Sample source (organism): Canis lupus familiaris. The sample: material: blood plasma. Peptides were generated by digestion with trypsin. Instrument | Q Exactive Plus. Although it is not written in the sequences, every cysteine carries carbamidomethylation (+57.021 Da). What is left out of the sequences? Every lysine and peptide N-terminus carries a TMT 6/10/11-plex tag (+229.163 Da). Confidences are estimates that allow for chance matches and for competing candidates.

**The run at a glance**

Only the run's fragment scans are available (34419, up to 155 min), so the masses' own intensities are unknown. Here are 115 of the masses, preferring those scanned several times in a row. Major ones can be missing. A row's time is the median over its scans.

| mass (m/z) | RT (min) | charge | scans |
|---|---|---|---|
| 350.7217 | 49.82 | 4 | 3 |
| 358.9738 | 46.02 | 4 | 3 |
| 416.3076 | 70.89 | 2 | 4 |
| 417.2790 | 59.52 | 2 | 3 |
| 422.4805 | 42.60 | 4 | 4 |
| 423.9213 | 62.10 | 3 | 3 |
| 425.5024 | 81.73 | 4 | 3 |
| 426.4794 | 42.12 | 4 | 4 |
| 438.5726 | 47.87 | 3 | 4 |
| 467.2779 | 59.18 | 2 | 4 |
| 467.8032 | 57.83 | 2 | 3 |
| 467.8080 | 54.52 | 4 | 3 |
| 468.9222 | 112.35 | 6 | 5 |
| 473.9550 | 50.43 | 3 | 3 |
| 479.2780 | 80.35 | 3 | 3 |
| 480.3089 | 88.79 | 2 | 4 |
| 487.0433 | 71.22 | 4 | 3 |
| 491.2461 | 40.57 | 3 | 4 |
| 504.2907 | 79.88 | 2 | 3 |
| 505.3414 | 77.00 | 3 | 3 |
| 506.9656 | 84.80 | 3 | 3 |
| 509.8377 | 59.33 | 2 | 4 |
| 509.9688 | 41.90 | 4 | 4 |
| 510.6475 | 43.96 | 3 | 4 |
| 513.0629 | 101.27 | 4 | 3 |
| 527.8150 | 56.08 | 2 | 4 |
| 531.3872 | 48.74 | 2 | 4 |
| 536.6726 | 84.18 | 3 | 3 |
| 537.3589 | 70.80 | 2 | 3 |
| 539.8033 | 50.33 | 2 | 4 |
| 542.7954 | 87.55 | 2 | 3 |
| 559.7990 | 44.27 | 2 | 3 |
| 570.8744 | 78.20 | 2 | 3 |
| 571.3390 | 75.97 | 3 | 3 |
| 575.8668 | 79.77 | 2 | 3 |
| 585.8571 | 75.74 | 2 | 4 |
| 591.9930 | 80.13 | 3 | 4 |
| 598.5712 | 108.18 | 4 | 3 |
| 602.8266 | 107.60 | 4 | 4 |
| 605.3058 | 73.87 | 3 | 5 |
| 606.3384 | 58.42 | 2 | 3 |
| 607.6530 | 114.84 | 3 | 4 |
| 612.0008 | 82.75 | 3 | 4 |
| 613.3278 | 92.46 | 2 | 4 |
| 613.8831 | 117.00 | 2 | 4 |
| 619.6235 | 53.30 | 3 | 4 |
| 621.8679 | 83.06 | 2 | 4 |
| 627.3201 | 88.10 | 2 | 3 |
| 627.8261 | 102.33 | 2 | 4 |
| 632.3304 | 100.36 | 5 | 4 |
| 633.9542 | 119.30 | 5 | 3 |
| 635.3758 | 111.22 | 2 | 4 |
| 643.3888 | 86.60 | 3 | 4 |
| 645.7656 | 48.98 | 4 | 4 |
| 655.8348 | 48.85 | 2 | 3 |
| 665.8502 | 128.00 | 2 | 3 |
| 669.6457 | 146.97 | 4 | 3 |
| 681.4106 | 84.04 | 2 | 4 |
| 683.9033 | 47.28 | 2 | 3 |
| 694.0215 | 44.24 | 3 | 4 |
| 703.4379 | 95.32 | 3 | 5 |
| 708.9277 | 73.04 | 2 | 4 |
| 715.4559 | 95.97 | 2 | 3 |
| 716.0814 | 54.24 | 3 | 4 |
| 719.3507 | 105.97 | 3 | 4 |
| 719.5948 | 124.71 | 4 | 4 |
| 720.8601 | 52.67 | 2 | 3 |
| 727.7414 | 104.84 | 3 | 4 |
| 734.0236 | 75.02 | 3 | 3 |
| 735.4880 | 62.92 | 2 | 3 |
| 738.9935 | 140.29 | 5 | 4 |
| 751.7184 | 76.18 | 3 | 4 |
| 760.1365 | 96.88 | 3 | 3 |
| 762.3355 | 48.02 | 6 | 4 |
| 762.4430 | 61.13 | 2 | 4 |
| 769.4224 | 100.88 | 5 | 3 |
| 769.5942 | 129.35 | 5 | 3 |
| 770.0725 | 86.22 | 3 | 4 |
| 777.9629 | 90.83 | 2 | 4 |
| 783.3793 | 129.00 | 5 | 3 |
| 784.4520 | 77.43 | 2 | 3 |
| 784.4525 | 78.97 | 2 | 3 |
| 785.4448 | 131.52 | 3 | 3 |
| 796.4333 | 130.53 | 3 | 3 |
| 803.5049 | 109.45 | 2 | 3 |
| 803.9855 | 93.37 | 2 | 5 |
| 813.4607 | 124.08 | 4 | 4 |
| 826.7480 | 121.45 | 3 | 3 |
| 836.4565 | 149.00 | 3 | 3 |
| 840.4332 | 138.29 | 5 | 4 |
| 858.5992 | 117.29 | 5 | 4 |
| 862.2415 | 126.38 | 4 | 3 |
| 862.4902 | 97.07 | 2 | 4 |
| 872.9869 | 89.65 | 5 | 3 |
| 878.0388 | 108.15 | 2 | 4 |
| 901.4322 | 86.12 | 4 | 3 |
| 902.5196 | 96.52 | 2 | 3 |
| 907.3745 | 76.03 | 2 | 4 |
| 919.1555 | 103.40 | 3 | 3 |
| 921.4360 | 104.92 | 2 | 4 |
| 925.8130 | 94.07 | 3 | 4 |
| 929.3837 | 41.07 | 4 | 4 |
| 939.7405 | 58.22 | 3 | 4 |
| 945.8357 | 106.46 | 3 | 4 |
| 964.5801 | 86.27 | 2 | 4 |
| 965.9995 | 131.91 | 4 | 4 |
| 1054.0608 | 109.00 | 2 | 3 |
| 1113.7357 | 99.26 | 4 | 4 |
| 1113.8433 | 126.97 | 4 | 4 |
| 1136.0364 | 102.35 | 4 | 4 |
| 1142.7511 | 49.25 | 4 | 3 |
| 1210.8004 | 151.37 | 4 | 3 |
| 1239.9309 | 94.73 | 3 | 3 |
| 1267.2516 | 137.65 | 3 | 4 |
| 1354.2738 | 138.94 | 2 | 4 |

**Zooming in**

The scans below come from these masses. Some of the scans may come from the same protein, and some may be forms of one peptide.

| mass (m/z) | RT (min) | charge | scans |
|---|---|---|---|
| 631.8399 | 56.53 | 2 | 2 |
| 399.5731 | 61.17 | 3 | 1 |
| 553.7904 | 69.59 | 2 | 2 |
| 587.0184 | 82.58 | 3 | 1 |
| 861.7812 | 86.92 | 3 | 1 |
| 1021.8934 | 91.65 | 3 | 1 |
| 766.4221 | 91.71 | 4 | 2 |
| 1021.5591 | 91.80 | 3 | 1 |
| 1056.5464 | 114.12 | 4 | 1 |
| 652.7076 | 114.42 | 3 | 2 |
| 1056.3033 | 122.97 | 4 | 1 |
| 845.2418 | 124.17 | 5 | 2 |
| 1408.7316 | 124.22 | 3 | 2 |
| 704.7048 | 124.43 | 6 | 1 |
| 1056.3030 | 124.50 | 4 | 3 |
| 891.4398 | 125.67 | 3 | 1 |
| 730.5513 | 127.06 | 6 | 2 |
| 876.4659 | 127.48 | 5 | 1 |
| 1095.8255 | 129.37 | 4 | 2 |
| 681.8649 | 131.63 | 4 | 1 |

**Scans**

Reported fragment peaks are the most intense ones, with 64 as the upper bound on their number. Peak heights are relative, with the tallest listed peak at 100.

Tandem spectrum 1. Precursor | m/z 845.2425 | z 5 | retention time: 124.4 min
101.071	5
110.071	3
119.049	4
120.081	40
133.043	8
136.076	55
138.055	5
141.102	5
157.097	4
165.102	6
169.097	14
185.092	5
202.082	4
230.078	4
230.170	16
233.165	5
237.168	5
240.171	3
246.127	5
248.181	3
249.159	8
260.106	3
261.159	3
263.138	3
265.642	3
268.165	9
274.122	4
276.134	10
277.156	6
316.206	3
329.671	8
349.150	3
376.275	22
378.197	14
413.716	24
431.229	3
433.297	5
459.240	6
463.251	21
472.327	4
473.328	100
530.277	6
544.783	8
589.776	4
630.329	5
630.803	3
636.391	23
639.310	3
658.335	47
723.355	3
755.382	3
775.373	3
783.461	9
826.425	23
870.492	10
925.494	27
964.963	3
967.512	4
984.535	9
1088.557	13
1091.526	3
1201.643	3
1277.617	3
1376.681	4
Leading candidate: NDAQPAVYLFQPSPDQLHTGSASVVCLLNSFYPK [0.90]
Source protein: Ig-like domain-containing protein (A0A8I3NNP1)
Marked peaks:
m/z 473.328: y2
m/z 136.076: imm Y
m/z 658.335: b4
m/z 120.081: imm F
m/z 925.494: b7
m/z 636.391: y3
m/z 826.425: b6
m/z 376.275: y1
m/z 230.170: cleaved tag
m/z 169.097: internal PA
m/z 1088.557: b8
m/z 276.134: internal FQ
m/z 870.492: y5
m/z 984.535: y6
m/z 268.165: internal PAV
m/z 783.461: y4
m/z 249.159: internal YL-CO
m/z 133.043: imm C(cam)
m/z 530.277: b3
m/z 459.240: b2
m/z 277.156: internal YL
m/z 101.071: imm Q
m/z 246.127: internal CL-CO
m/z 237.168: y2²⁺
m/z 185.092: internal PS
m/z 141.102: internal PA-CO
m/z 233.165: internal LF-CO
m/z 274.122: internal CL
m/z 157.097: internal PS-CO
m/z 202.082: internal NS
m/z 967.512: y6-NH3
m/z 260.106: internal VC
m/z 261.159: internal LF
m/z 263.138: internal VY
m/z 1201.643: b9
m/z 755.382: b5
m/z 431.229: internal PAVY
m/z 110.071: imm H
m/z 349.150: internal NSF

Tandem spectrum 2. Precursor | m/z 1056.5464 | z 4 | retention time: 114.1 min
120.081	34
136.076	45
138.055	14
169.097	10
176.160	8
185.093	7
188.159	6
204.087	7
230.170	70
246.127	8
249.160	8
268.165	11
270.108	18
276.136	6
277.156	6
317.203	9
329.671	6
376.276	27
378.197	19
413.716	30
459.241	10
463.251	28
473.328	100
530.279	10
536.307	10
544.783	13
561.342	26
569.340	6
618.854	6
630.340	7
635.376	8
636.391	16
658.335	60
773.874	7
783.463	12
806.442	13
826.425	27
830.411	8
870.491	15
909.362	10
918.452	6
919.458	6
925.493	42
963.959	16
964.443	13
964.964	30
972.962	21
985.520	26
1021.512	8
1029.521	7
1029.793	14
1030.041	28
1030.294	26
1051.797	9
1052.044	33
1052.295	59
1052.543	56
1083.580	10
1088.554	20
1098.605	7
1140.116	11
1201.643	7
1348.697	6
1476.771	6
Against scan 1, the neutral mass is about 0.98 Da heavier. The peaks in common include scan 1's b7, b8, b9, y1, y2, y3, y4 and y5. Moved by the same mass: scan 1's y6 to 985.520.
Leading candidate: NDAQPAVYLFQPSPDQLHTGSASVVCLLN(deam)SFYPK [0.90]
Source protein: Ig-like domain-containing protein (A0A8I3NNP1)
Marked peaks:
m/z 473.328: y2
m/z 230.170: cleaved tag
m/z 658.335: b4
m/z 1052.295: precursor-NH3⁴⁺
m/z 1052.543: precursor-NH3⁴⁺ M+1
m/z 136.076: imm Y
m/z 925.493: b7
m/z 120.081: imm F
m/z 1052.044: precursor-H2O⁴⁺
m/z 826.425: b6
m/z 376.276: y1
m/z 985.520: y6
m/z 1088.554: b8
m/z 636.391: y3
m/z 870.491: y5
m/z 783.463: y4
m/z 268.165: internal PAV
m/z 169.097: internal PA
m/z 530.279: b3
m/z 459.241: b2
m/z 249.160: internal YL-CO
m/z 1201.643: b9
m/z 185.093: internal PS
m/z 630.340: a4
m/z 1098.605: y7
m/z 276.136: internal FQ
m/z 1476.771: b11
m/z 277.156: internal YL
m/z 1348.697: b10

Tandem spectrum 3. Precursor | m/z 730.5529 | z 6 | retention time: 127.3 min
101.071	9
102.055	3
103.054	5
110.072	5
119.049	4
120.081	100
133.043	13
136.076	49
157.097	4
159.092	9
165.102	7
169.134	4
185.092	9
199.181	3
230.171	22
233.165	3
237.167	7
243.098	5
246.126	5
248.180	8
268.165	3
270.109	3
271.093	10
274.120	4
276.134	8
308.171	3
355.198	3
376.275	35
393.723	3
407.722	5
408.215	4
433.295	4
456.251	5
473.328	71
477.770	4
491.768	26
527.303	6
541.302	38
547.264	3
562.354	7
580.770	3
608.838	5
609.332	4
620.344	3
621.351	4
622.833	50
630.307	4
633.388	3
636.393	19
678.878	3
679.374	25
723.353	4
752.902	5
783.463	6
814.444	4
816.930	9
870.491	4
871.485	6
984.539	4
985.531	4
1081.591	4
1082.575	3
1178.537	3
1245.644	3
Compared with scan 1, this peptide measures about 156.10 Da heavier. Recurring here: that scan's y1, y2, y2²⁺, y3, y4, y5 and y6. Shifted by that mass: scan 1's b4 to 814.444 (b5 here), b7 to 1081.591 (b8 here).
Leading candidate: RNDAQPAVYLFQPSPDQLHTGSASVVCLLNSFYPK [0.90]
Source protein: Ig-like domain-containing protein (A0A8I3NNP1)
Marked peaks:
m/z 120.081: imm F
m/z 473.328: y2
m/z 622.833: b9²⁺
m/z 136.076: imm Y
m/z 541.302: b8²⁺
m/z 376.275: y1
m/z 491.768: b7²⁺
m/z 679.374: b10²⁺
m/z 230.171: cleaved tag
m/z 636.393: y3
m/z 133.043: imm C(cam)
m/z 185.092: internal PS
m/z 101.071: imm Q
m/z 816.930: b12²⁺
m/z 276.134: internal FQ
m/z 237.167: y2²⁺
m/z 783.463: y4
m/z 752.902: b11²⁺
m/z 407.722: b5²⁺
m/z 110.072: imm H
m/z 246.126: internal CL-CO
m/z 456.251: b6²⁺
m/z 984.539: y6
m/z 870.491: y5
m/z 1081.591: b8
m/z 157.097: internal PS-CO
m/z 814.444: b5
m/z 274.120: internal CL
m/z 268.165: internal PAV
m/z 308.171: b3²⁺
m/z 1245.644: b20-H2O²⁺

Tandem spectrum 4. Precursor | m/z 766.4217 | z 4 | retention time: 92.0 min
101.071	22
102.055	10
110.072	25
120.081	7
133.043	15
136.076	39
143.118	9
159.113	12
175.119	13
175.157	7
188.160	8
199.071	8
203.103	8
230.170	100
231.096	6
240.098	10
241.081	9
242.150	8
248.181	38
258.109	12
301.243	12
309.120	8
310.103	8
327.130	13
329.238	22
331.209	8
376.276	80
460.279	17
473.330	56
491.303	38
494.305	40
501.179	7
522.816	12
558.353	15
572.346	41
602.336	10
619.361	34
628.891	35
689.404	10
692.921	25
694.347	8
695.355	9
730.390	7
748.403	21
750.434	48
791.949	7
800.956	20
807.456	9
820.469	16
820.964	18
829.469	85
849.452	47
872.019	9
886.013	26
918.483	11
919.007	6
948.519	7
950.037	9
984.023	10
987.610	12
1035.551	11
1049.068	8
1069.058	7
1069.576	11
Leading candidate: WKVDGVIQDTGIQESVTEQDK [0.99]
Source protein: Ig-like domain-containing protein (A0A8I3NNP1)
Marked peaks:
m/z 230.170: cleaved tag
m/z 829.469: b11²⁺
m/z 376.276: y1
m/z 750.434: b9²⁺
m/z 849.452: y5
m/z 572.346: b6²⁺
m/z 494.305: b4²⁺
m/z 491.303: y2
m/z 628.891: b7²⁺
m/z 619.361: y3
m/z 886.013: b12²⁺
m/z 692.921: b8²⁺
m/z 101.071: imm Q
m/z 748.403: y4
m/z 800.956: b10²⁺
m/z 820.964: b11-H2O²⁺ M+1
m/z 820.469: b11-H2O²⁺
m/z 258.109: internal QE
m/z 522.816: b5²⁺
m/z 987.610: b4
m/z 1035.551: y7
m/z 602.336: y3-NH3
m/z 240.098: internal QE-H2O
m/z 102.055: imm E
m/z 950.037: b13²⁺
m/z 1049.068: b15-H2O²⁺
m/z 203.103: internal TE-CO
m/z 242.150: internal IQ
m/z 948.519: y6
m/z 791.949: b10-H2O²⁺
m/z 730.390: y4-H2O
m/z 231.096: internal TE

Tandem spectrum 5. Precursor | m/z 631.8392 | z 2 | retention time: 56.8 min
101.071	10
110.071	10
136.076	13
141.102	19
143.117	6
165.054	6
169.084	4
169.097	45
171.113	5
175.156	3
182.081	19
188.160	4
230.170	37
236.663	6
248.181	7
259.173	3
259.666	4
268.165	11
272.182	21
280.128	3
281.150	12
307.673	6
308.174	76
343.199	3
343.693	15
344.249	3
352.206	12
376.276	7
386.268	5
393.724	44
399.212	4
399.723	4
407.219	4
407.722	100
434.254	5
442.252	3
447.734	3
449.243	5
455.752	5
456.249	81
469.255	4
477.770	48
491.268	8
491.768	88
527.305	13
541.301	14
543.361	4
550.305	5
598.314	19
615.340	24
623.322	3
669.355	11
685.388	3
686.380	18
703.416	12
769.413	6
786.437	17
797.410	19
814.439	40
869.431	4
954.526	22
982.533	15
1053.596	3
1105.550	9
Against scan 3, this peptide measures about 3115.61 Da lighter. Recurring here: that scan's b5, b5²⁺, b6²⁺, b7²⁺ and b8²⁺.
Leading candidate: RNDAQPAVY [0.99]
Source protein: Ig-like domain-containing protein (A0A8I3NNP1)
Marked peaks:
m/z 407.722: b5²⁺
m/z 491.768: b7²⁺
m/z 456.249: b6²⁺
m/z 169.097: internal PA
m/z 814.439: b5
m/z 230.170: cleaved tag
m/z 615.340: b3
m/z 954.526: a7
m/z 598.314: b3-NH3
m/z 141.102: internal PA-CO
m/z 797.410: b5-NH3
m/z 182.081: y1
m/z 686.380: b4
m/z 343.693: b4²⁺
m/z 982.533: b7
m/z 541.301: b8²⁺
m/z 136.076: imm Y
m/z 281.150: y2
m/z 669.355: b4-NH3
m/z 268.165: internal PAV
m/z 101.071: imm Q
m/z 143.117: internal AV-CO
m/z 449.243: y4
m/z 386.268: b1
m/z 171.113: internal AV
m/z 399.212: b5-NH3²⁺
m/z 623.322: precursor-NH3²⁺
m/z 447.734: b6-NH3²⁺

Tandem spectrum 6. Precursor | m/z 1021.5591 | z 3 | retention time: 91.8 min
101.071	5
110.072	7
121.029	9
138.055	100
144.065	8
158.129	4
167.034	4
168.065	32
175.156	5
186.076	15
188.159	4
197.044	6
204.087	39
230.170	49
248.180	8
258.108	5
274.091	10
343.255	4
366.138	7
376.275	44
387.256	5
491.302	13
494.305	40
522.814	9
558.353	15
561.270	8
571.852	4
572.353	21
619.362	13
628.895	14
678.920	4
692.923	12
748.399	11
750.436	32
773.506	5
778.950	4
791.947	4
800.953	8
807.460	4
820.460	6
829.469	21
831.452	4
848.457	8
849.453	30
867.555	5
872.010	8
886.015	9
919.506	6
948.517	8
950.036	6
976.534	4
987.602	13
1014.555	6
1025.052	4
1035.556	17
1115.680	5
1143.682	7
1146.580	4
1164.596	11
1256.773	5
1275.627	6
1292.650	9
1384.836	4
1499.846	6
The same neutral mass as scan 4, at another charge and at about the same time. The peaks in common include that scan's b13²⁺, y1, y2, y3, y4, y5, y6 and y7.
Leading candidate: WKVDGVIQDTGIQESVTEQDK [0.99]
Source protein: Ig-like domain-containing protein (A0A8I3NNP1)
Marked peaks:
m/z 230.170: cleaved tag
m/z 376.275: y1
m/z 494.305: b4²⁺
m/z 750.436: b9²⁺
m/z 849.453: y5
m/z 572.353: b6²⁺
m/z 829.469: b11²⁺
m/z 1035.556: y7
m/z 628.895: b7²⁺
m/z 619.362: y3
m/z 491.302: y2
m/z 987.602: b4
m/z 692.923: b8²⁺
m/z 748.399: y4
m/z 1164.596: y8
m/z 886.015: b12²⁺
m/z 1292.650: y9
m/z 522.814: b5²⁺
m/z 948.517: y6
m/z 800.953: b10²⁺
m/z 1143.682: b6
m/z 1014.555: b14²⁺
m/z 1275.627: y9-NH3
m/z 950.036: b13²⁺
m/z 820.460: b11-H2O²⁺
m/z 1499.846: b9
m/z 1256.773: b7
m/z 101.071: imm Q
m/z 387.256: b2²⁺
m/z 773.506: b2
m/z 258.108: internal QE
m/z 1384.836: b8
m/z 1146.580: y8-H2O
m/z 791.947: b10-H2O²⁺
m/z 831.452: y5-H2O

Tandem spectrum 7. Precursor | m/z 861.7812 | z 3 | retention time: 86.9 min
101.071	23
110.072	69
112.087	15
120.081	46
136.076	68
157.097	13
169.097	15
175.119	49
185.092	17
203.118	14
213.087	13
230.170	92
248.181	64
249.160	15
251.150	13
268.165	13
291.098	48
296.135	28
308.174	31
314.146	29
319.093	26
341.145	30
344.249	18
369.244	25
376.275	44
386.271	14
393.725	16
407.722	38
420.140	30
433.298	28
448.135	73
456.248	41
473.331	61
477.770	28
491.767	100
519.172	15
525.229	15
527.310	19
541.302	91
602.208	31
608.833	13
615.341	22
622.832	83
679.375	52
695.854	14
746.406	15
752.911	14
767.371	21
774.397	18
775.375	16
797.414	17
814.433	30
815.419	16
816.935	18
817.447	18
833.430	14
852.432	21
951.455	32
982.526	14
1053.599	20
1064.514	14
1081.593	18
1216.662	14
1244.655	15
Compared with scan 5, the neutral mass is about 1320.66 Da heavier. Shared peaks include scan 5's b1, b3, b5, b5²⁺, b6²⁺, b7, b7²⁺ and b8²⁺.
Leading candidate: RNDAQPAVYLFQPSPDQLHTG [0.99]
Source protein: Ig-like domain-containing protein (A0A8I3NNP1)
Marked peaks:
m/z 491.767: b7²⁺
m/z 230.170: cleaved tag
m/z 541.302: b8²⁺
m/z 622.832: b9²⁺
m/z 110.072: imm H
m/z 136.076: imm Y
m/z 679.375: b10²⁺
m/z 120.081: imm F
m/z 456.248: b6²⁺
m/z 407.722: b5²⁺
m/z 951.455: y9
m/z 308.174: b3²⁺
m/z 341.145: internal PDQ
m/z 814.433: b5
m/z 314.146: y3
m/z 296.135: y3-H2O
m/z 101.071: imm Q
m/z 615.341: b3
m/z 767.371: y7
m/z 1053.599: a8
m/z 816.935: b12²⁺
m/z 1081.593: b8
m/z 185.092: internal PS
m/z 797.414: b5-NH3
m/z 1244.655: b9
m/z 525.229: internal PSPDQ
m/z 169.097: internal PA
m/z 112.087: imm R-NH3
m/z 752.911: b11²⁺
m/z 386.271: b1
m/z 982.526: b7
m/z 1216.662: a9
m/z 268.165: internal PAV
m/z 251.150: internal LH
m/z 157.097: internal PS-CO
m/z 213.087: internal PD

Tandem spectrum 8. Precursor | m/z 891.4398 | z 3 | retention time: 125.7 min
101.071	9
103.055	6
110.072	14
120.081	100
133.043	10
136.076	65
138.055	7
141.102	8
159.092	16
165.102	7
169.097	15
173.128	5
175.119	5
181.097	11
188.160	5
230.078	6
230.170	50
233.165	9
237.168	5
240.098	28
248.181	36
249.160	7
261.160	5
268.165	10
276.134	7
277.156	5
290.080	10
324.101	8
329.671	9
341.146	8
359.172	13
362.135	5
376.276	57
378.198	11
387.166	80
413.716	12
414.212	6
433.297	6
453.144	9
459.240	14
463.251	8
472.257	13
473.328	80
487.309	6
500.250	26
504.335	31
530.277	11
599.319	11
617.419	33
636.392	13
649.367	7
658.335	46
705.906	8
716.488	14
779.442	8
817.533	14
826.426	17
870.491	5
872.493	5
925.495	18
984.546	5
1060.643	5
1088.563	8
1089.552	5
Against scan 1, this peptide measures about 1549.88 Da lighter. Recurring here: that scan's b2, b3, b4, b6, b7 and b8.
Leading candidate: NDAQPAVYLFQPSPDQLHTGSAS [0.65]
Source protein: Ig-like domain-containing protein (A0A8I3NNP1), if the peptide is right
Marked peaks:
m/z 120.081: imm F
m/z 136.076: imm Y
m/z 230.170: cleaved tag
m/z 658.335: b4
m/z 925.495: b7
m/z 826.426: b6
m/z 110.072: imm H
m/z 459.240: b2
m/z 530.277: b3
m/z 268.165: internal PAV
m/z 101.071: imm Q
m/z 1088.563: b8
m/z 341.146: internal PDQ

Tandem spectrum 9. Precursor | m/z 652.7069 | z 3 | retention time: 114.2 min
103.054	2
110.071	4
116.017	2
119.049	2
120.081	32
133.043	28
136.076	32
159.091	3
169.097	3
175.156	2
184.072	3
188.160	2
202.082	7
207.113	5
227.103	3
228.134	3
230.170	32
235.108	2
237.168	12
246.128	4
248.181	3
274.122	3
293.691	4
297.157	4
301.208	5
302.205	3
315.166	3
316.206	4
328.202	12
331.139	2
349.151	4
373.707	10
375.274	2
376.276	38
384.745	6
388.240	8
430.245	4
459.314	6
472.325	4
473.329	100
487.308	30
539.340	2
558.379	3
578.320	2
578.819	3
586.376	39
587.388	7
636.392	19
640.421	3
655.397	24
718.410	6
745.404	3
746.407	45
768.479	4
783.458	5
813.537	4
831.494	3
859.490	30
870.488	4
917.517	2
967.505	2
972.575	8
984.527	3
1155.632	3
Compared with scan 1, the neutral mass is about 2266.08 Da lighter. Recurring here: scan 1's y1, y2, y2²⁺, y3, y4, y5 and y6.
Leading candidate: ASVVCLLNSFYPK [0.99]
Source protein: Ig-like domain-containing protein (A0A8I3NNP1)
Marked peaks:
m/z 473.329: y2
m/z 746.407: b5
m/z 586.376: b4
m/z 376.276: y1
m/z 120.081: imm F
m/z 230.170: cleaved tag
m/z 136.076: imm Y
m/z 859.490: b6
m/z 487.308: b3
m/z 133.043: imm C(cam)
m/z 636.392: y3
m/z 237.168: y2²⁺
m/z 972.575: b7
m/z 388.240: b2
m/z 202.082: internal NS
m/z 718.410: a5
m/z 459.314: a3
m/z 783.458: y4
m/z 301.208: b1
m/z 207.113: internal SF-CO
m/z 870.488: y5
m/z 246.128: internal CL-CO
m/z 297.157: internal LNS-H2O
m/z 349.151: internal NSF
m/z 984.527: y6
m/z 558.379: a4
m/z 831.494: a6
m/z 315.166: internal LNS
m/z 184.072: internal NS-H2O
m/z 1155.632: b9-H2O
m/z 274.122: internal CL
m/z 228.134: internal LN
m/z 331.139: internal NSF-H2O
m/z 967.505: y6-NH3
m/z 235.108: internal SF

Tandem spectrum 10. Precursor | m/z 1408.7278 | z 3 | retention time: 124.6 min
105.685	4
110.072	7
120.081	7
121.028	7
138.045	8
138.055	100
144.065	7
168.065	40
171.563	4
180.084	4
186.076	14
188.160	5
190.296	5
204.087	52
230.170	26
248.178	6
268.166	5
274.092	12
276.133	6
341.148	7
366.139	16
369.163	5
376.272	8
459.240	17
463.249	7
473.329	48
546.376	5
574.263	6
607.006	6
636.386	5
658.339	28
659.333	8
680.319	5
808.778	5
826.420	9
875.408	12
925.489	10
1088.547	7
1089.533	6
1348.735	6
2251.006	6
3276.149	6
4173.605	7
Leading candidate: NDAQPAVYLFQPSPDQLHTGSASVVCLLNSFYPK selected as M+2 [0.35]; or NDAQPAVYLFQPSPDQLHTGSASVVCLLN(deam)SFYPK selected as M+1 [0.30]; or NDAQPAVYLFQPSPDQ(deam)LHTGSASVVCLLNSFYPK selected as M+1 [0.10]; or NDAQPAVYLFQ(deam)PSPDQLHTGSASVVCLLNSFYPK selected as M+1 [0.10]
Deamidation and a 13C precursor both add about 1 Da.
Source protein: Ig-like domain-containing protein (A0A8I3NNP1)
Marked peaks under the best match:
m/z 473.329: y2
m/z 658.339: b4
m/z 230.170: cleaved tag
m/z 459.240: b2
m/z 925.489: b7
m/z 826.420: b6
m/z 376.272: y1
m/z 110.072: imm H
m/z 120.081: imm F
m/z 1088.547: b8
m/z 1348.735: b10
m/z 636.386: y3
m/z 268.166: internal PAV

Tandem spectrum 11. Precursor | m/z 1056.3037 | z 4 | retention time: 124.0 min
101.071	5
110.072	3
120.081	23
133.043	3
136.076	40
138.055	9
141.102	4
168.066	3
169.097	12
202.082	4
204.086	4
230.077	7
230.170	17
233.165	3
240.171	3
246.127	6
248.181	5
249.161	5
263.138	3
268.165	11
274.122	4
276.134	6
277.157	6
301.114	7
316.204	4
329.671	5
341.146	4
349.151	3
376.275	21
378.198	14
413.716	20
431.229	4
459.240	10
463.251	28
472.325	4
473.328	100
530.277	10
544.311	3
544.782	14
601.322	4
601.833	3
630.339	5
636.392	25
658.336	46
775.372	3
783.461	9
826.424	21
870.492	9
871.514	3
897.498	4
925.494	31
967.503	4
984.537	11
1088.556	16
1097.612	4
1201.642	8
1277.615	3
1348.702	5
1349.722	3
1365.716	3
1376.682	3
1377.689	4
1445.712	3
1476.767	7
Same neutral mass as scan 1, in a different charge state and at about the same time. The peaks in common include scan 1's b8, b9, y1, y2, y3, y4, y5 and y6.
Leading candidate: NDAQPAVYLFQPSPDQLHTGSASVVCLLNSFYPK [0.90]
Source protein: Ig-like domain-containing protein (A0A8I3NNP1)
Marked peaks:
m/z 473.328: y2
m/z 658.336: b4
m/z 136.076: imm Y
m/z 925.494: b7
m/z 636.392: y3
m/z 120.081: imm F
m/z 826.424: b6
m/z 376.275: y1
m/z 230.170: cleaved tag
m/z 1088.556: b8
m/z 169.097: internal PA
m/z 984.537: y6
m/z 268.165: internal PAV
m/z 459.240: b2
m/z 530.277: b3
m/z 783.461: y4
m/z 870.492: y5
m/z 1201.642: b9
m/z 1476.767: b11
m/z 276.134: internal FQ
m/z 277.157: internal YL
m/z 246.127: internal CL-CO
m/z 1348.702: b10
m/z 101.071: imm Q
m/z 630.339: a4
m/z 249.161: internal YL-CO
m/z 141.102: internal PA-CO
m/z 274.122: internal CL
m/z 431.229: internal PAVY
m/z 1097.612: y7
m/z 202.082: internal NS
m/z 897.498: a7
m/z 341.146: internal PDQ
m/z 967.503: y6-NH3
m/z 133.043: imm C(cam)
m/z 110.072: imm H
m/z 349.151: internal NSF
m/z 263.138: internal VY
m/z 544.311: internal PAVYL

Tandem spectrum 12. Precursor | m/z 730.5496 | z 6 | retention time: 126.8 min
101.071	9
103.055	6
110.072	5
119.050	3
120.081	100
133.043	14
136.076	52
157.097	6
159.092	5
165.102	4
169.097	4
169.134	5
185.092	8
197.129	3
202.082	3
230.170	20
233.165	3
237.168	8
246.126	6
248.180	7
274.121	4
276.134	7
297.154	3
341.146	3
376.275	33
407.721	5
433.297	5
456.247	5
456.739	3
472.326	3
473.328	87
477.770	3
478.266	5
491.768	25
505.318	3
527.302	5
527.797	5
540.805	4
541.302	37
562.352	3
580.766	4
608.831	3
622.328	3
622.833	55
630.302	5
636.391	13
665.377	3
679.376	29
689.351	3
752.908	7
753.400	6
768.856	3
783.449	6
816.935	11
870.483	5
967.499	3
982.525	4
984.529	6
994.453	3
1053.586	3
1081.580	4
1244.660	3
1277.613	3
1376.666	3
The same precursor as scan 3. Shared peaks include scan 3's b12²⁺, y1, y2, y2²⁺, y3, y4, y5 and y6.
Leading candidate: RNDAQPAVYLFQPSPDQLHTGSASVVCLLNSFYPK [0.90]
Source protein: Ig-like domain-containing protein (A0A8I3NNP1)
Marked peaks:
m/z 120.081: imm F
m/z 473.328: y2
m/z 622.833: b9²⁺
m/z 136.076: imm Y
m/z 541.302: b8²⁺
m/z 376.275: y1
m/z 679.376: b10²⁺
m/z 491.768: b7²⁺
m/z 230.170: cleaved tag
m/z 133.043: imm C(cam)
m/z 636.391: y3
m/z 816.935: b12²⁺
m/z 101.071: imm Q
m/z 237.168: y2²⁺
m/z 185.092: internal PS
m/z 276.134: internal FQ
m/z 752.908: b11²⁺
m/z 984.529: y6
m/z 783.449: y4
m/z 246.126: internal CL-CO
m/z 157.097: internal PS-CO
m/z 870.483: y5
m/z 110.072: imm H
m/z 407.721: b5²⁺
m/z 456.247: b6²⁺
m/z 169.097: internal PA
m/z 982.525: b7
m/z 1081.580: b8
m/z 274.121: internal CL
m/z 540.805: y7-NH3²⁺
m/z 967.499: y6-NH3
m/z 341.146: internal PDQ
m/z 1244.660: b9
m/z 472.326: a2
m/z 202.082: internal NS
m/z 297.154: internal AQP

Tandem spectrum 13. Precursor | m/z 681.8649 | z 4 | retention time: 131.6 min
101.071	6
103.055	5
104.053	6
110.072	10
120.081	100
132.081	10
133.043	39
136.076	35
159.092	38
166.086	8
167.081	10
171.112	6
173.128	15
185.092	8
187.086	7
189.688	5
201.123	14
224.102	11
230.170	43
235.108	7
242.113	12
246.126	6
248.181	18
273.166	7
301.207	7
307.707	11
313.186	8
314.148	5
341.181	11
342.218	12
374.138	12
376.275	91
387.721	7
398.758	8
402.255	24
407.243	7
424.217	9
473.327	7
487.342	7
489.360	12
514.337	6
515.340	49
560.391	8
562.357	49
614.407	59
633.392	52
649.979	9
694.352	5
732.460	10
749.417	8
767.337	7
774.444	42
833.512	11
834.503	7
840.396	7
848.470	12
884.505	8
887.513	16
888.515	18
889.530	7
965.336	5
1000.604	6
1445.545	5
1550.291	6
Leading candidate: unidentified

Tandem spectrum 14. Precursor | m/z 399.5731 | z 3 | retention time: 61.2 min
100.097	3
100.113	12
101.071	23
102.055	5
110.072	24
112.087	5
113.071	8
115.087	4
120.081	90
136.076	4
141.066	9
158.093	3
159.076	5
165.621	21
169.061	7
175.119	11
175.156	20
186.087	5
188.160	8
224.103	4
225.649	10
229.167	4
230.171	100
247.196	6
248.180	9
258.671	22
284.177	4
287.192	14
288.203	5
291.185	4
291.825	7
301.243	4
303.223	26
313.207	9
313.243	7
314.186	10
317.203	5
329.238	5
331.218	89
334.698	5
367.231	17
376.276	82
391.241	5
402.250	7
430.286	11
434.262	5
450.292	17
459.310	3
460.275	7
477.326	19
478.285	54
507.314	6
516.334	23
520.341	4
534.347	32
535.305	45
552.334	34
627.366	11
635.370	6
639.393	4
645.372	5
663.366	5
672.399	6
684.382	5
Leading candidate: TFGQGTK [0.99]
Source protein: Ig-like domain-containing protein (A0A8I3NNP1)
Marked peaks:
m/z 230.171: cleaved tag
m/z 120.081: imm F
m/z 331.218: b1
m/z 376.276: y1
m/z 478.285: b2
m/z 535.305: b3
m/z 534.347: y3
m/z 303.223: a1
m/z 516.334: y3-H2O
m/z 101.071: imm Q
m/z 258.671: y3-H2O²⁺
m/z 477.326: y2
m/z 450.292: a2
m/z 141.066: internal GT-H2O
m/z 460.275: b2-H2O
m/z 635.370: a4
m/z 507.314: a3
m/z 186.087: internal GQ
m/z 645.372: y4-NH3
m/z 663.366: b4
m/z 159.076: internal GT
m/z 459.310: y2-H2O
m/z 158.093: internal GQ-CO

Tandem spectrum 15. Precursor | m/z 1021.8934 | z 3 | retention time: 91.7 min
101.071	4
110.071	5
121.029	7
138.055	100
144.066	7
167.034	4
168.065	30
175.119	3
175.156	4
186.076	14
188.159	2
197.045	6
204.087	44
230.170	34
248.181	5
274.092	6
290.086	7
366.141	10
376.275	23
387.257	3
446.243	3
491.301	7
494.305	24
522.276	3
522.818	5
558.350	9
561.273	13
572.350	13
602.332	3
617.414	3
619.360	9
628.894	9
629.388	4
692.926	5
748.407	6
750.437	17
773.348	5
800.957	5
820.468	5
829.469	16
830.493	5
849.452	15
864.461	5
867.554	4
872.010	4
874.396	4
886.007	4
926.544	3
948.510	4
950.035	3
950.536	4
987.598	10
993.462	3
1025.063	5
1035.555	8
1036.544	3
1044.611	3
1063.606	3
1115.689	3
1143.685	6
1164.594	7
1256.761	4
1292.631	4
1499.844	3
Leading candidate: WKVDGVIQDTGIQESVTEQDK selected as M+1 [0.98]
Source protein: Ig-like domain-containing protein (A0A8I3NNP1)
Marked peaks:
m/z 230.170: cleaved tag
m/z 494.305: b4²⁺
m/z 376.275: y1
m/z 750.437: b9²⁺
m/z 829.469: b11²⁺
m/z 849.452: y5
m/z 572.350: b6²⁺
m/z 987.598: b4
m/z 628.894: b7²⁺
m/z 619.360: y3
m/z 1035.555: y7
m/z 491.301: y2
m/z 1164.594: y8
m/z 748.407: y4
m/z 1143.685: b6
m/z 692.926: b8²⁺
m/z 800.957: b10²⁺
m/z 522.818: b5²⁺
m/z 820.468: b11-H2O²⁺
m/z 948.510: y6
m/z 886.007: b12²⁺
m/z 1292.631: y9
m/z 1256.761: b7
m/z 101.071: imm Q
m/z 950.536: b13²⁺ M+1
m/z 950.035: b13²⁺
m/z 387.257: b2²⁺
m/z 1499.844: b9
m/z 1115.689: a6
m/z 1044.611: b5
m/z 602.332: y3-NH3

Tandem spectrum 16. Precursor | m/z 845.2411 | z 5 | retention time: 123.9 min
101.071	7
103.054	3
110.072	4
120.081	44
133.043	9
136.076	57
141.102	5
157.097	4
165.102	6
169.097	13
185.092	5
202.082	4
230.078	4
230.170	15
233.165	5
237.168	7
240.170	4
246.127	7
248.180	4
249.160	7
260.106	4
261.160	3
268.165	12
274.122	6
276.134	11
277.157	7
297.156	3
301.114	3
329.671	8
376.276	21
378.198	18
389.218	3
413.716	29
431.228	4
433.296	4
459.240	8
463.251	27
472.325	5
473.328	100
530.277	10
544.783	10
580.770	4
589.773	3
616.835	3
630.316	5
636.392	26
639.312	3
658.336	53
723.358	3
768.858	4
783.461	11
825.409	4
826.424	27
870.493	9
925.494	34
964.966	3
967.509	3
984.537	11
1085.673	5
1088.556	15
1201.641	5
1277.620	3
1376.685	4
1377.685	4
Same precursor as scan 1. Recurring here: that scan's b9, y1, y2, y2²⁺, y3, y4, y5 and y6.
Leading candidate: NDAQPAVYLFQPSPDQLHTGSASVVCLLNSFYPK [0.90]
Source protein: Ig-like domain-containing protein (A0A8I3NNP1)
Marked peaks:
m/z 473.328: y2
m/z 136.076: imm Y
m/z 658.336: b4
m/z 120.081: imm F
m/z 925.494: b7
m/z 826.424: b6
m/z 636.392: y3
m/z 376.276: y1
m/z 1088.556: b8
m/z 230.170: cleaved tag
m/z 169.097: internal PA
m/z 268.165: internal PAV
m/z 276.134: internal FQ
m/z 783.461: y4
m/z 984.537: y6
m/z 530.277: b3
m/z 133.043: imm C(cam)
m/z 870.493: y5
m/z 459.240: b2
m/z 237.168: y2²⁺
m/z 246.127: internal CL-CO
m/z 101.071: imm Q
m/z 274.122: internal CL
m/z 141.102: internal PA-CO
m/z 233.165: internal LF-CO
m/z 1201.641: b9
m/z 185.092: internal PS
m/z 431.228: internal PAVY
m/z 157.097: internal PS-CO
m/z 202.082: internal NS
m/z 110.072: imm H
m/z 260.106: internal VC
m/z 967.509: y6-NH3
m/z 389.218: internal LFQ
m/z 261.160: internal LF
m/z 297.156: internal AQP

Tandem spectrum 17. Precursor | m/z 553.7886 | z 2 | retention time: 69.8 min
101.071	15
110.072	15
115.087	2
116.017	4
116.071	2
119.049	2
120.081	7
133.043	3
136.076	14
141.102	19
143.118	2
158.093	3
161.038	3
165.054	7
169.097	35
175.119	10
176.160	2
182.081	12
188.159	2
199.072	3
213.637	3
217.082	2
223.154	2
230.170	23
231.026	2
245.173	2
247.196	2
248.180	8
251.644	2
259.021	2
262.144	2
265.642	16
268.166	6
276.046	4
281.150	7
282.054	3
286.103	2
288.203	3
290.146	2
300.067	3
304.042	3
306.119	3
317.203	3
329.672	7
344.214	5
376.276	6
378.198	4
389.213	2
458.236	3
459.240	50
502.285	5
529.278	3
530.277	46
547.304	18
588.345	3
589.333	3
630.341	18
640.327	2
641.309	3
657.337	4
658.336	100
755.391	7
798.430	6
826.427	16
Against scan 5, this peptide measures about 156.10 Da lighter. Shared peaks include scan 5's y1 and y2. Shifted by that mass: that scan's b3 to 459.240 (b2 here), b4 to 530.277 (b3 here), b5 to 658.336 (b4 here), b7 to 826.427 (b6 here).
Leading candidate: NDAQPAVY [0.99]
Source protein: Ig-like domain-containing protein (A0A8I3NNP1)
Marked peaks:
m/z 658.336: b4
m/z 459.240: b2
m/z 530.277: b3
m/z 169.097: internal PA
m/z 230.170: cleaved tag
m/z 141.102: internal PA-CO
m/z 630.341: a4
m/z 826.427: b6
m/z 101.071: imm Q
m/z 136.076: imm Y
m/z 182.081: y1
m/z 281.150: y2
m/z 755.391: b5
m/z 798.430: a6
m/z 268.166: internal PAV
m/z 344.214: b1
m/z 502.285: a3
m/z 641.309: b4-NH3
m/z 640.327: b4-H2O

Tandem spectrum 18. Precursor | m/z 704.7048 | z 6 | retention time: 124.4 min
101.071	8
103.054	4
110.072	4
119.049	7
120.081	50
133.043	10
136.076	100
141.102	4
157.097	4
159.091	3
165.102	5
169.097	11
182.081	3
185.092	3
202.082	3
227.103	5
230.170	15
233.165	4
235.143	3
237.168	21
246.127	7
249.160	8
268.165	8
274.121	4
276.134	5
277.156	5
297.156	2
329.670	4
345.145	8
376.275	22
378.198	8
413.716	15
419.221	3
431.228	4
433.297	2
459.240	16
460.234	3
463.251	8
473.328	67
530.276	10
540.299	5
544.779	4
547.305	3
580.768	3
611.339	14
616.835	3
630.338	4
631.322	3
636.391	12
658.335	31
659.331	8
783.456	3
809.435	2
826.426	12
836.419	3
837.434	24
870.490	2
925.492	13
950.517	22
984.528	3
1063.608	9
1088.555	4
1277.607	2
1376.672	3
Leading candidate: NDAQPAVYLFQPSPDQLHTGSASVVCLLNSFYPK selected as M+1 [0.85]
Source protein: Ig-like domain-containing protein (A0A8I3NNP1)
Marked peaks:
m/z 136.076: imm Y
m/z 473.328: y2
m/z 120.081: imm F
m/z 658.335: b4
m/z 376.275: y1
m/z 237.168: y2²⁺
m/z 459.240: b2
m/z 230.170: cleaved tag
m/z 925.492: b7
m/z 826.426: b6
m/z 636.391: y3
m/z 169.097: internal PA
m/z 530.276: b3
m/z 133.043: imm C(cam)
m/z 249.160: internal YL-CO
m/z 101.071: imm Q
m/z 268.165: internal PAV
m/z 246.127: internal CL-CO
m/z 276.134: internal FQ
m/z 277.156: internal YL
m/z 274.121: internal CL
m/z 630.338: a4
m/z 1088.555: b8
m/z 431.228: internal PAVY
m/z 110.072: imm H
m/z 141.102: internal PA-CO
m/z 157.097: internal PS-CO
m/z 185.092: internal PS
m/z 984.528: y6
m/z 783.456: y4
m/z 202.082: internal NS
m/z 870.490: y5
m/z 297.156: internal AQP

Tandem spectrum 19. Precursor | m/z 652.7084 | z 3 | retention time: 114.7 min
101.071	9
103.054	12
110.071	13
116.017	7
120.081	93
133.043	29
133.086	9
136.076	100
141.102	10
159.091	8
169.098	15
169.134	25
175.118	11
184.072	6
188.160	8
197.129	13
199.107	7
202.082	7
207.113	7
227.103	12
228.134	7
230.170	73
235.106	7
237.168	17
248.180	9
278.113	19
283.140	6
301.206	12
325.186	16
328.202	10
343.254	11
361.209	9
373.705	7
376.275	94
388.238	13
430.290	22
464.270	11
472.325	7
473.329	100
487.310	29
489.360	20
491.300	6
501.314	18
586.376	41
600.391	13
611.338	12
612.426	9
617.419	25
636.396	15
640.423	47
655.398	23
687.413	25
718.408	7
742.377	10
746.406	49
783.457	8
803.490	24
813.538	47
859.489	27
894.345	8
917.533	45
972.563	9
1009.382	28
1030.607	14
Same precursor as scan 9. Recurring here: that scan's b5, b6, b7, y1, y2, y2²⁺, y3 and y4.
Leading candidate: ASVVCLLNSFYPK [0.99]
Source protein: Ig-like domain-containing protein (A0A8I3NNP1)
Marked peaks:
m/z 136.076: imm Y
m/z 473.329: y2
m/z 376.275: y1
m/z 120.081: imm F
m/z 230.170: cleaved tag
m/z 746.406: b5
m/z 586.376: b4
m/z 133.043: imm C(cam)
m/z 487.310: b3
m/z 859.489: b6
m/z 237.168: y2²⁺
m/z 636.396: y3
m/z 388.238: b2
m/z 301.206: b1
m/z 972.563: b7
m/z 783.457: y4
m/z 235.106: internal SF
m/z 718.408: a5
m/z 228.134: internal LN
m/z 202.082: internal NS
m/z 207.113: internal SF-CO
m/z 184.072: internal NS-H2O

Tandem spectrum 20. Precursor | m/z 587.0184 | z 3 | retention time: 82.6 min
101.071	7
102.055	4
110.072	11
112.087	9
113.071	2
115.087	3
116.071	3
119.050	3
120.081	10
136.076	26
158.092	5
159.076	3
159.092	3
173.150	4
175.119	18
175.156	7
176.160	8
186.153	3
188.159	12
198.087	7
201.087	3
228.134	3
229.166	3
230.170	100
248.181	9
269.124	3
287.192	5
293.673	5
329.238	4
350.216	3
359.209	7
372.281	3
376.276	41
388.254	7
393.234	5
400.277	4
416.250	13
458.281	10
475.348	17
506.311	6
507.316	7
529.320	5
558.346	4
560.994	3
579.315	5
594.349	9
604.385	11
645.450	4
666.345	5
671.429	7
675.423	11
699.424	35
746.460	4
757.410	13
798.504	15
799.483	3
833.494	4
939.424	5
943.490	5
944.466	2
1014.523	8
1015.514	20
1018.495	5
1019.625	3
Leading candidate: EVQLVQSAAEVK [0.99]
Source protein: Ig-like domain-containing protein (A0A8C0RAQ3)
Marked peaks:
m/z 230.170: cleaved tag
m/z 376.276: y1
m/z 699.424: b4
m/z 475.348: y2
m/z 604.385: y3
m/z 675.423: y4
m/z 458.281: b2
m/z 359.209: b1
m/z 671.429: a4
m/z 101.071: imm Q
m/z 833.494: y6
m/z 746.460: y5
m/z 558.346: a3
m/z 102.055: imm E

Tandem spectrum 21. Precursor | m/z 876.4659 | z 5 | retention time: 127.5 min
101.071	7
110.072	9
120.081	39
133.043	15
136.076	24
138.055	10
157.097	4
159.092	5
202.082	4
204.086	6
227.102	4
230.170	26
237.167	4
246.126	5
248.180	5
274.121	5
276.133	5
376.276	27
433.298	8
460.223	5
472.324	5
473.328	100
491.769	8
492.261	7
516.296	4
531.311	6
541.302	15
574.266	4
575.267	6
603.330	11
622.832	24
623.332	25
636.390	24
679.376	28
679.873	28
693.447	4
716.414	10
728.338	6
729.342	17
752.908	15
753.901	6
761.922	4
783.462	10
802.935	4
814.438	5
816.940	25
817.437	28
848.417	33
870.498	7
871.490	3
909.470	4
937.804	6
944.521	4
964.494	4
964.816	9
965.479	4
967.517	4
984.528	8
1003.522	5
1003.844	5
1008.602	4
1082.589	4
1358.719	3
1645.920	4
Same neutral mass as scan 3, in a different charge state and at about the same time. Shared peaks include that scan's b12²⁺, y1, y2, y2²⁺, y3, y4, y5 and y6.
Leading candidate: RNDAQPAVYLFQPSPDQLHTGSASVVCLLNSFYPK [0.90]
Source protein: Ig-like domain-containing protein (A0A8I3NNP1)
Marked peaks:
m/z 473.328: y2
m/z 120.081: imm F
m/z 679.873: b10²⁺ M+1
m/z 817.437: b12²⁺ M+1
m/z 679.376: b10²⁺
m/z 376.276: y1
m/z 230.170: cleaved tag
m/z 623.332: b9²⁺ M+1
m/z 816.940: b12²⁺
m/z 136.076: imm Y
m/z 622.832: b9²⁺
m/z 636.390: y3
m/z 133.043: imm C(cam)
m/z 541.302: b8²⁺
m/z 752.908: b11²⁺
m/z 783.462: y4
m/z 110.072: imm H
m/z 491.769: b7²⁺
m/z 984.528: y6
m/z 870.498: y5
m/z 101.071: imm Q
m/z 460.223: internal FQPS
m/z 276.133: internal FQ
m/z 246.126: internal CL-CO
m/z 1003.522: b26³⁺
m/z 274.121: internal CL
m/z 472.324: a2
m/z 814.438: b5
m/z 202.082: internal NS
m/z 237.167: y2²⁺
m/z 967.517: y6-NH3

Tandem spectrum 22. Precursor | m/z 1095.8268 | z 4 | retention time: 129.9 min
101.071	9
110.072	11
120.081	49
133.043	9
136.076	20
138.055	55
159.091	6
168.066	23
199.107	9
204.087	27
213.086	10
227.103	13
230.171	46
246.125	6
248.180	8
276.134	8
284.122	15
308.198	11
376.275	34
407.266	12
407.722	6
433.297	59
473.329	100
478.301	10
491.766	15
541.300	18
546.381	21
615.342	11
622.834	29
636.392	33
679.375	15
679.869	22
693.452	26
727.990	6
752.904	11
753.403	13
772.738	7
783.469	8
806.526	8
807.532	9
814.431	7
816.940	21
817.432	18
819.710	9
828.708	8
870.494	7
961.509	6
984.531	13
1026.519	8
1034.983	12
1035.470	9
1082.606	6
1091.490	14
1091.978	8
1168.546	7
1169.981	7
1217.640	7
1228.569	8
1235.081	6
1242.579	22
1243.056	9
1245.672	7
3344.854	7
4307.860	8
Leading candidate: RNDAQPAVYLFQPSPDQLHTGSASVVCLLNSFYPK selected as M+2 [0.85]
Source protein: Ig-like domain-containing protein (A0A8I3NNP1)
Marked peaks:
m/z 473.329: y2
m/z 120.081: imm F
m/z 230.171: cleaved tag
m/z 376.275: y1
m/z 636.392: y3
m/z 622.834: b9²⁺
m/z 816.940: b12²⁺
m/z 136.076: imm Y
m/z 541.300: b8²⁺
m/z 491.766: b7²⁺
m/z 679.375: b10²⁺
m/z 753.403: b11²⁺ M+1
m/z 984.531: y6
m/z 110.072: imm H
m/z 752.904: b11²⁺
m/z 615.342: b3
m/z 133.043: imm C(cam)
m/z 101.071: imm Q
m/z 814.431: b5
m/z 870.494: y5
m/z 407.722: b5²⁺

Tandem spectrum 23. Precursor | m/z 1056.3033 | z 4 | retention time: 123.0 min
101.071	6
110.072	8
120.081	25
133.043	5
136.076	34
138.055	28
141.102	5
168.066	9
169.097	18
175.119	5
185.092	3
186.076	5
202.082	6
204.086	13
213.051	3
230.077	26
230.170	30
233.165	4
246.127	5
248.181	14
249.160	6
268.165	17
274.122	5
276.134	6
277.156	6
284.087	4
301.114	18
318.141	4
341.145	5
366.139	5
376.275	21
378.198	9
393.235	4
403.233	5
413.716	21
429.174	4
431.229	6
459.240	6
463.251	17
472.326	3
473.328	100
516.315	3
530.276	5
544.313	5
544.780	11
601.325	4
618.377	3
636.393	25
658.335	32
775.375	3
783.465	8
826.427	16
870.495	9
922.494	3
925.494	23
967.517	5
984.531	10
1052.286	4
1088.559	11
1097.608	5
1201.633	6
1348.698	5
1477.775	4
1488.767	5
The same precursor as scan 11. Recurring here: scan 11's b10, y1, y2, y3, y4, y5, y6 and y7.
Leading candidate: NDAQPAVYLFQPSPDQLHTGSASVVCLLNSFYPK [0.90]
Source protein: Ig-like domain-containing protein (A0A8I3NNP1)
Marked peaks:
m/z 473.328: y2
m/z 136.076: imm Y
m/z 658.335: b4
m/z 230.170: cleaved tag
m/z 636.393: y3
m/z 120.081: imm F
m/z 925.494: b7
m/z 376.275: y1
m/z 169.097: internal PA
m/z 268.165: internal PAV
m/z 826.427: b6
m/z 1088.559: b8
m/z 984.531: y6
m/z 870.495: y5
m/z 783.465: y4
m/z 110.072: imm H
m/z 277.156: internal YL
m/z 431.229: internal PAVY
m/z 276.134: internal FQ
m/z 249.160: internal YL-CO
m/z 202.082: internal NS
m/z 1201.633: b9
m/z 459.240: b2
m/z 101.071: imm Q
m/z 530.276: b3
m/z 246.127: internal CL-CO
m/z 1348.698: b10
m/z 141.102: internal PA-CO
m/z 274.122: internal CL
m/z 341.145: internal PDQ
m/z 544.313: internal PAVYL
m/z 133.043: imm C(cam)
m/z 967.517: y6-NH3
m/z 1097.608: y7
m/z 185.092: internal PS
m/z 618.377: y3-H2O

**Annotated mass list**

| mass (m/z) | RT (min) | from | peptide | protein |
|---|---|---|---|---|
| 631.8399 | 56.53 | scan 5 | RNDAQPAVY | Ig-like domain-containing protein (A0A8I3NNP1) |
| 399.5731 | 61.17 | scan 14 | TFGQGTK | Ig-like domain-containing protein (A0A8I3NNP1) |
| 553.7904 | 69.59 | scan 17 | NDAQPAVY | Ig-like domain-containing protein (A0A8I3NNP1) |
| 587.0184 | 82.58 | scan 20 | EVQLVQSAAEVK | Ig-like domain-containing protein (A0A8C0RAQ3) |
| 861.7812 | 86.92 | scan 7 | RNDAQPAVYLFQPSPDQLHTG | Ig-like domain-containing protein (A0A8I3NNP1) |
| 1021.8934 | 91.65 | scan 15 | WKVDGVIQDTGIQESVTEQDK selected as M+1 | Ig-like domain-containing protein (A0A8I3NNP1) |
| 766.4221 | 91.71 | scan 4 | WKVDGVIQDTGIQESVTEQDK | Ig-like domain-containing protein (A0A8I3NNP1) |
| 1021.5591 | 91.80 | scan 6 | WKVDGVIQDTGIQESVTEQDK | Ig-like domain-containing protein (A0A8I3NNP1) |
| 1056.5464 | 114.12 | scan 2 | NDAQPAVYLFQPSPDQLHTGSASVVCLLN(deam)SFYPK | Ig-like domain-containing protein (A0A8I3NNP1) |
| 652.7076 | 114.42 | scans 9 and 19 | ASVVCLLNSFYPK | Ig-like domain-containing protein (A0A8I3NNP1) |
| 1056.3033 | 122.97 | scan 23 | NDAQPAVYLFQPSPDQLHTGSASVVCLLNSFYPK | Ig-like domain-containing protein (A0A8I3NNP1) |
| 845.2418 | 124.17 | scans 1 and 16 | NDAQPAVYLFQPSPDQLHTGSASVVCLLNSFYPK | Ig-like domain-containing protein (A0A8I3NNP1) |
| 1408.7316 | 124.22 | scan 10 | NDAQPAVYLFQPSPDQLHTGSASVVCLLNSFYPK selected as M+2 (uncertain) | Ig-like domain-containing protein (A0A8I3NNP1) |
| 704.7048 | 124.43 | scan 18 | NDAQPAVYLFQPSPDQLHTGSASVVCLLNSFYPK selected as M+1 | Ig-like domain-containing protein (A0A8I3NNP1) |
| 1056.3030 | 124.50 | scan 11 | NDAQPAVYLFQPSPDQLHTGSASVVCLLNSFYPK | Ig-like domain-containing protein (A0A8I3NNP1) |
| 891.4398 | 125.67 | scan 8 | NDAQPAVYLFQPSPDQLHTGSAS (uncertain) | Ig-like domain-containing protein (A0A8I3NNP1), if the peptide is right |
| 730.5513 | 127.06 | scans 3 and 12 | RNDAQPAVYLFQPSPDQLHTGSASVVCLLNSFYPK | Ig-like domain-containing protein (A0A8I3NNP1) |
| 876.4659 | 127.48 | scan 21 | RNDAQPAVYLFQPSPDQLHTGSASVVCLLNSFYPK | Ig-like domain-containing protein (A0A8I3NNP1) |
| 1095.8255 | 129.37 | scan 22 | RNDAQPAVYLFQPSPDQLHTGSASVVCLLNSFYPK selected as M+2 | Ig-like domain-containing protein (A0A8I3NNP1) |
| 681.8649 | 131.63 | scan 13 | not assigned | - |

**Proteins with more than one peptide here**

- Scans 1, 2, 3, 4, 5, 6, 7, 9, 10, 11, 12, 14, 15, 16, 17, 18, 19, 21, 22 and 23: 8 peptides of Ig-like domain-containing protein (A0A8I3NNP1). These scans cover residues 104-110, 115-149 and 155-175 of its 224 residues. Scan 8 may belong here too.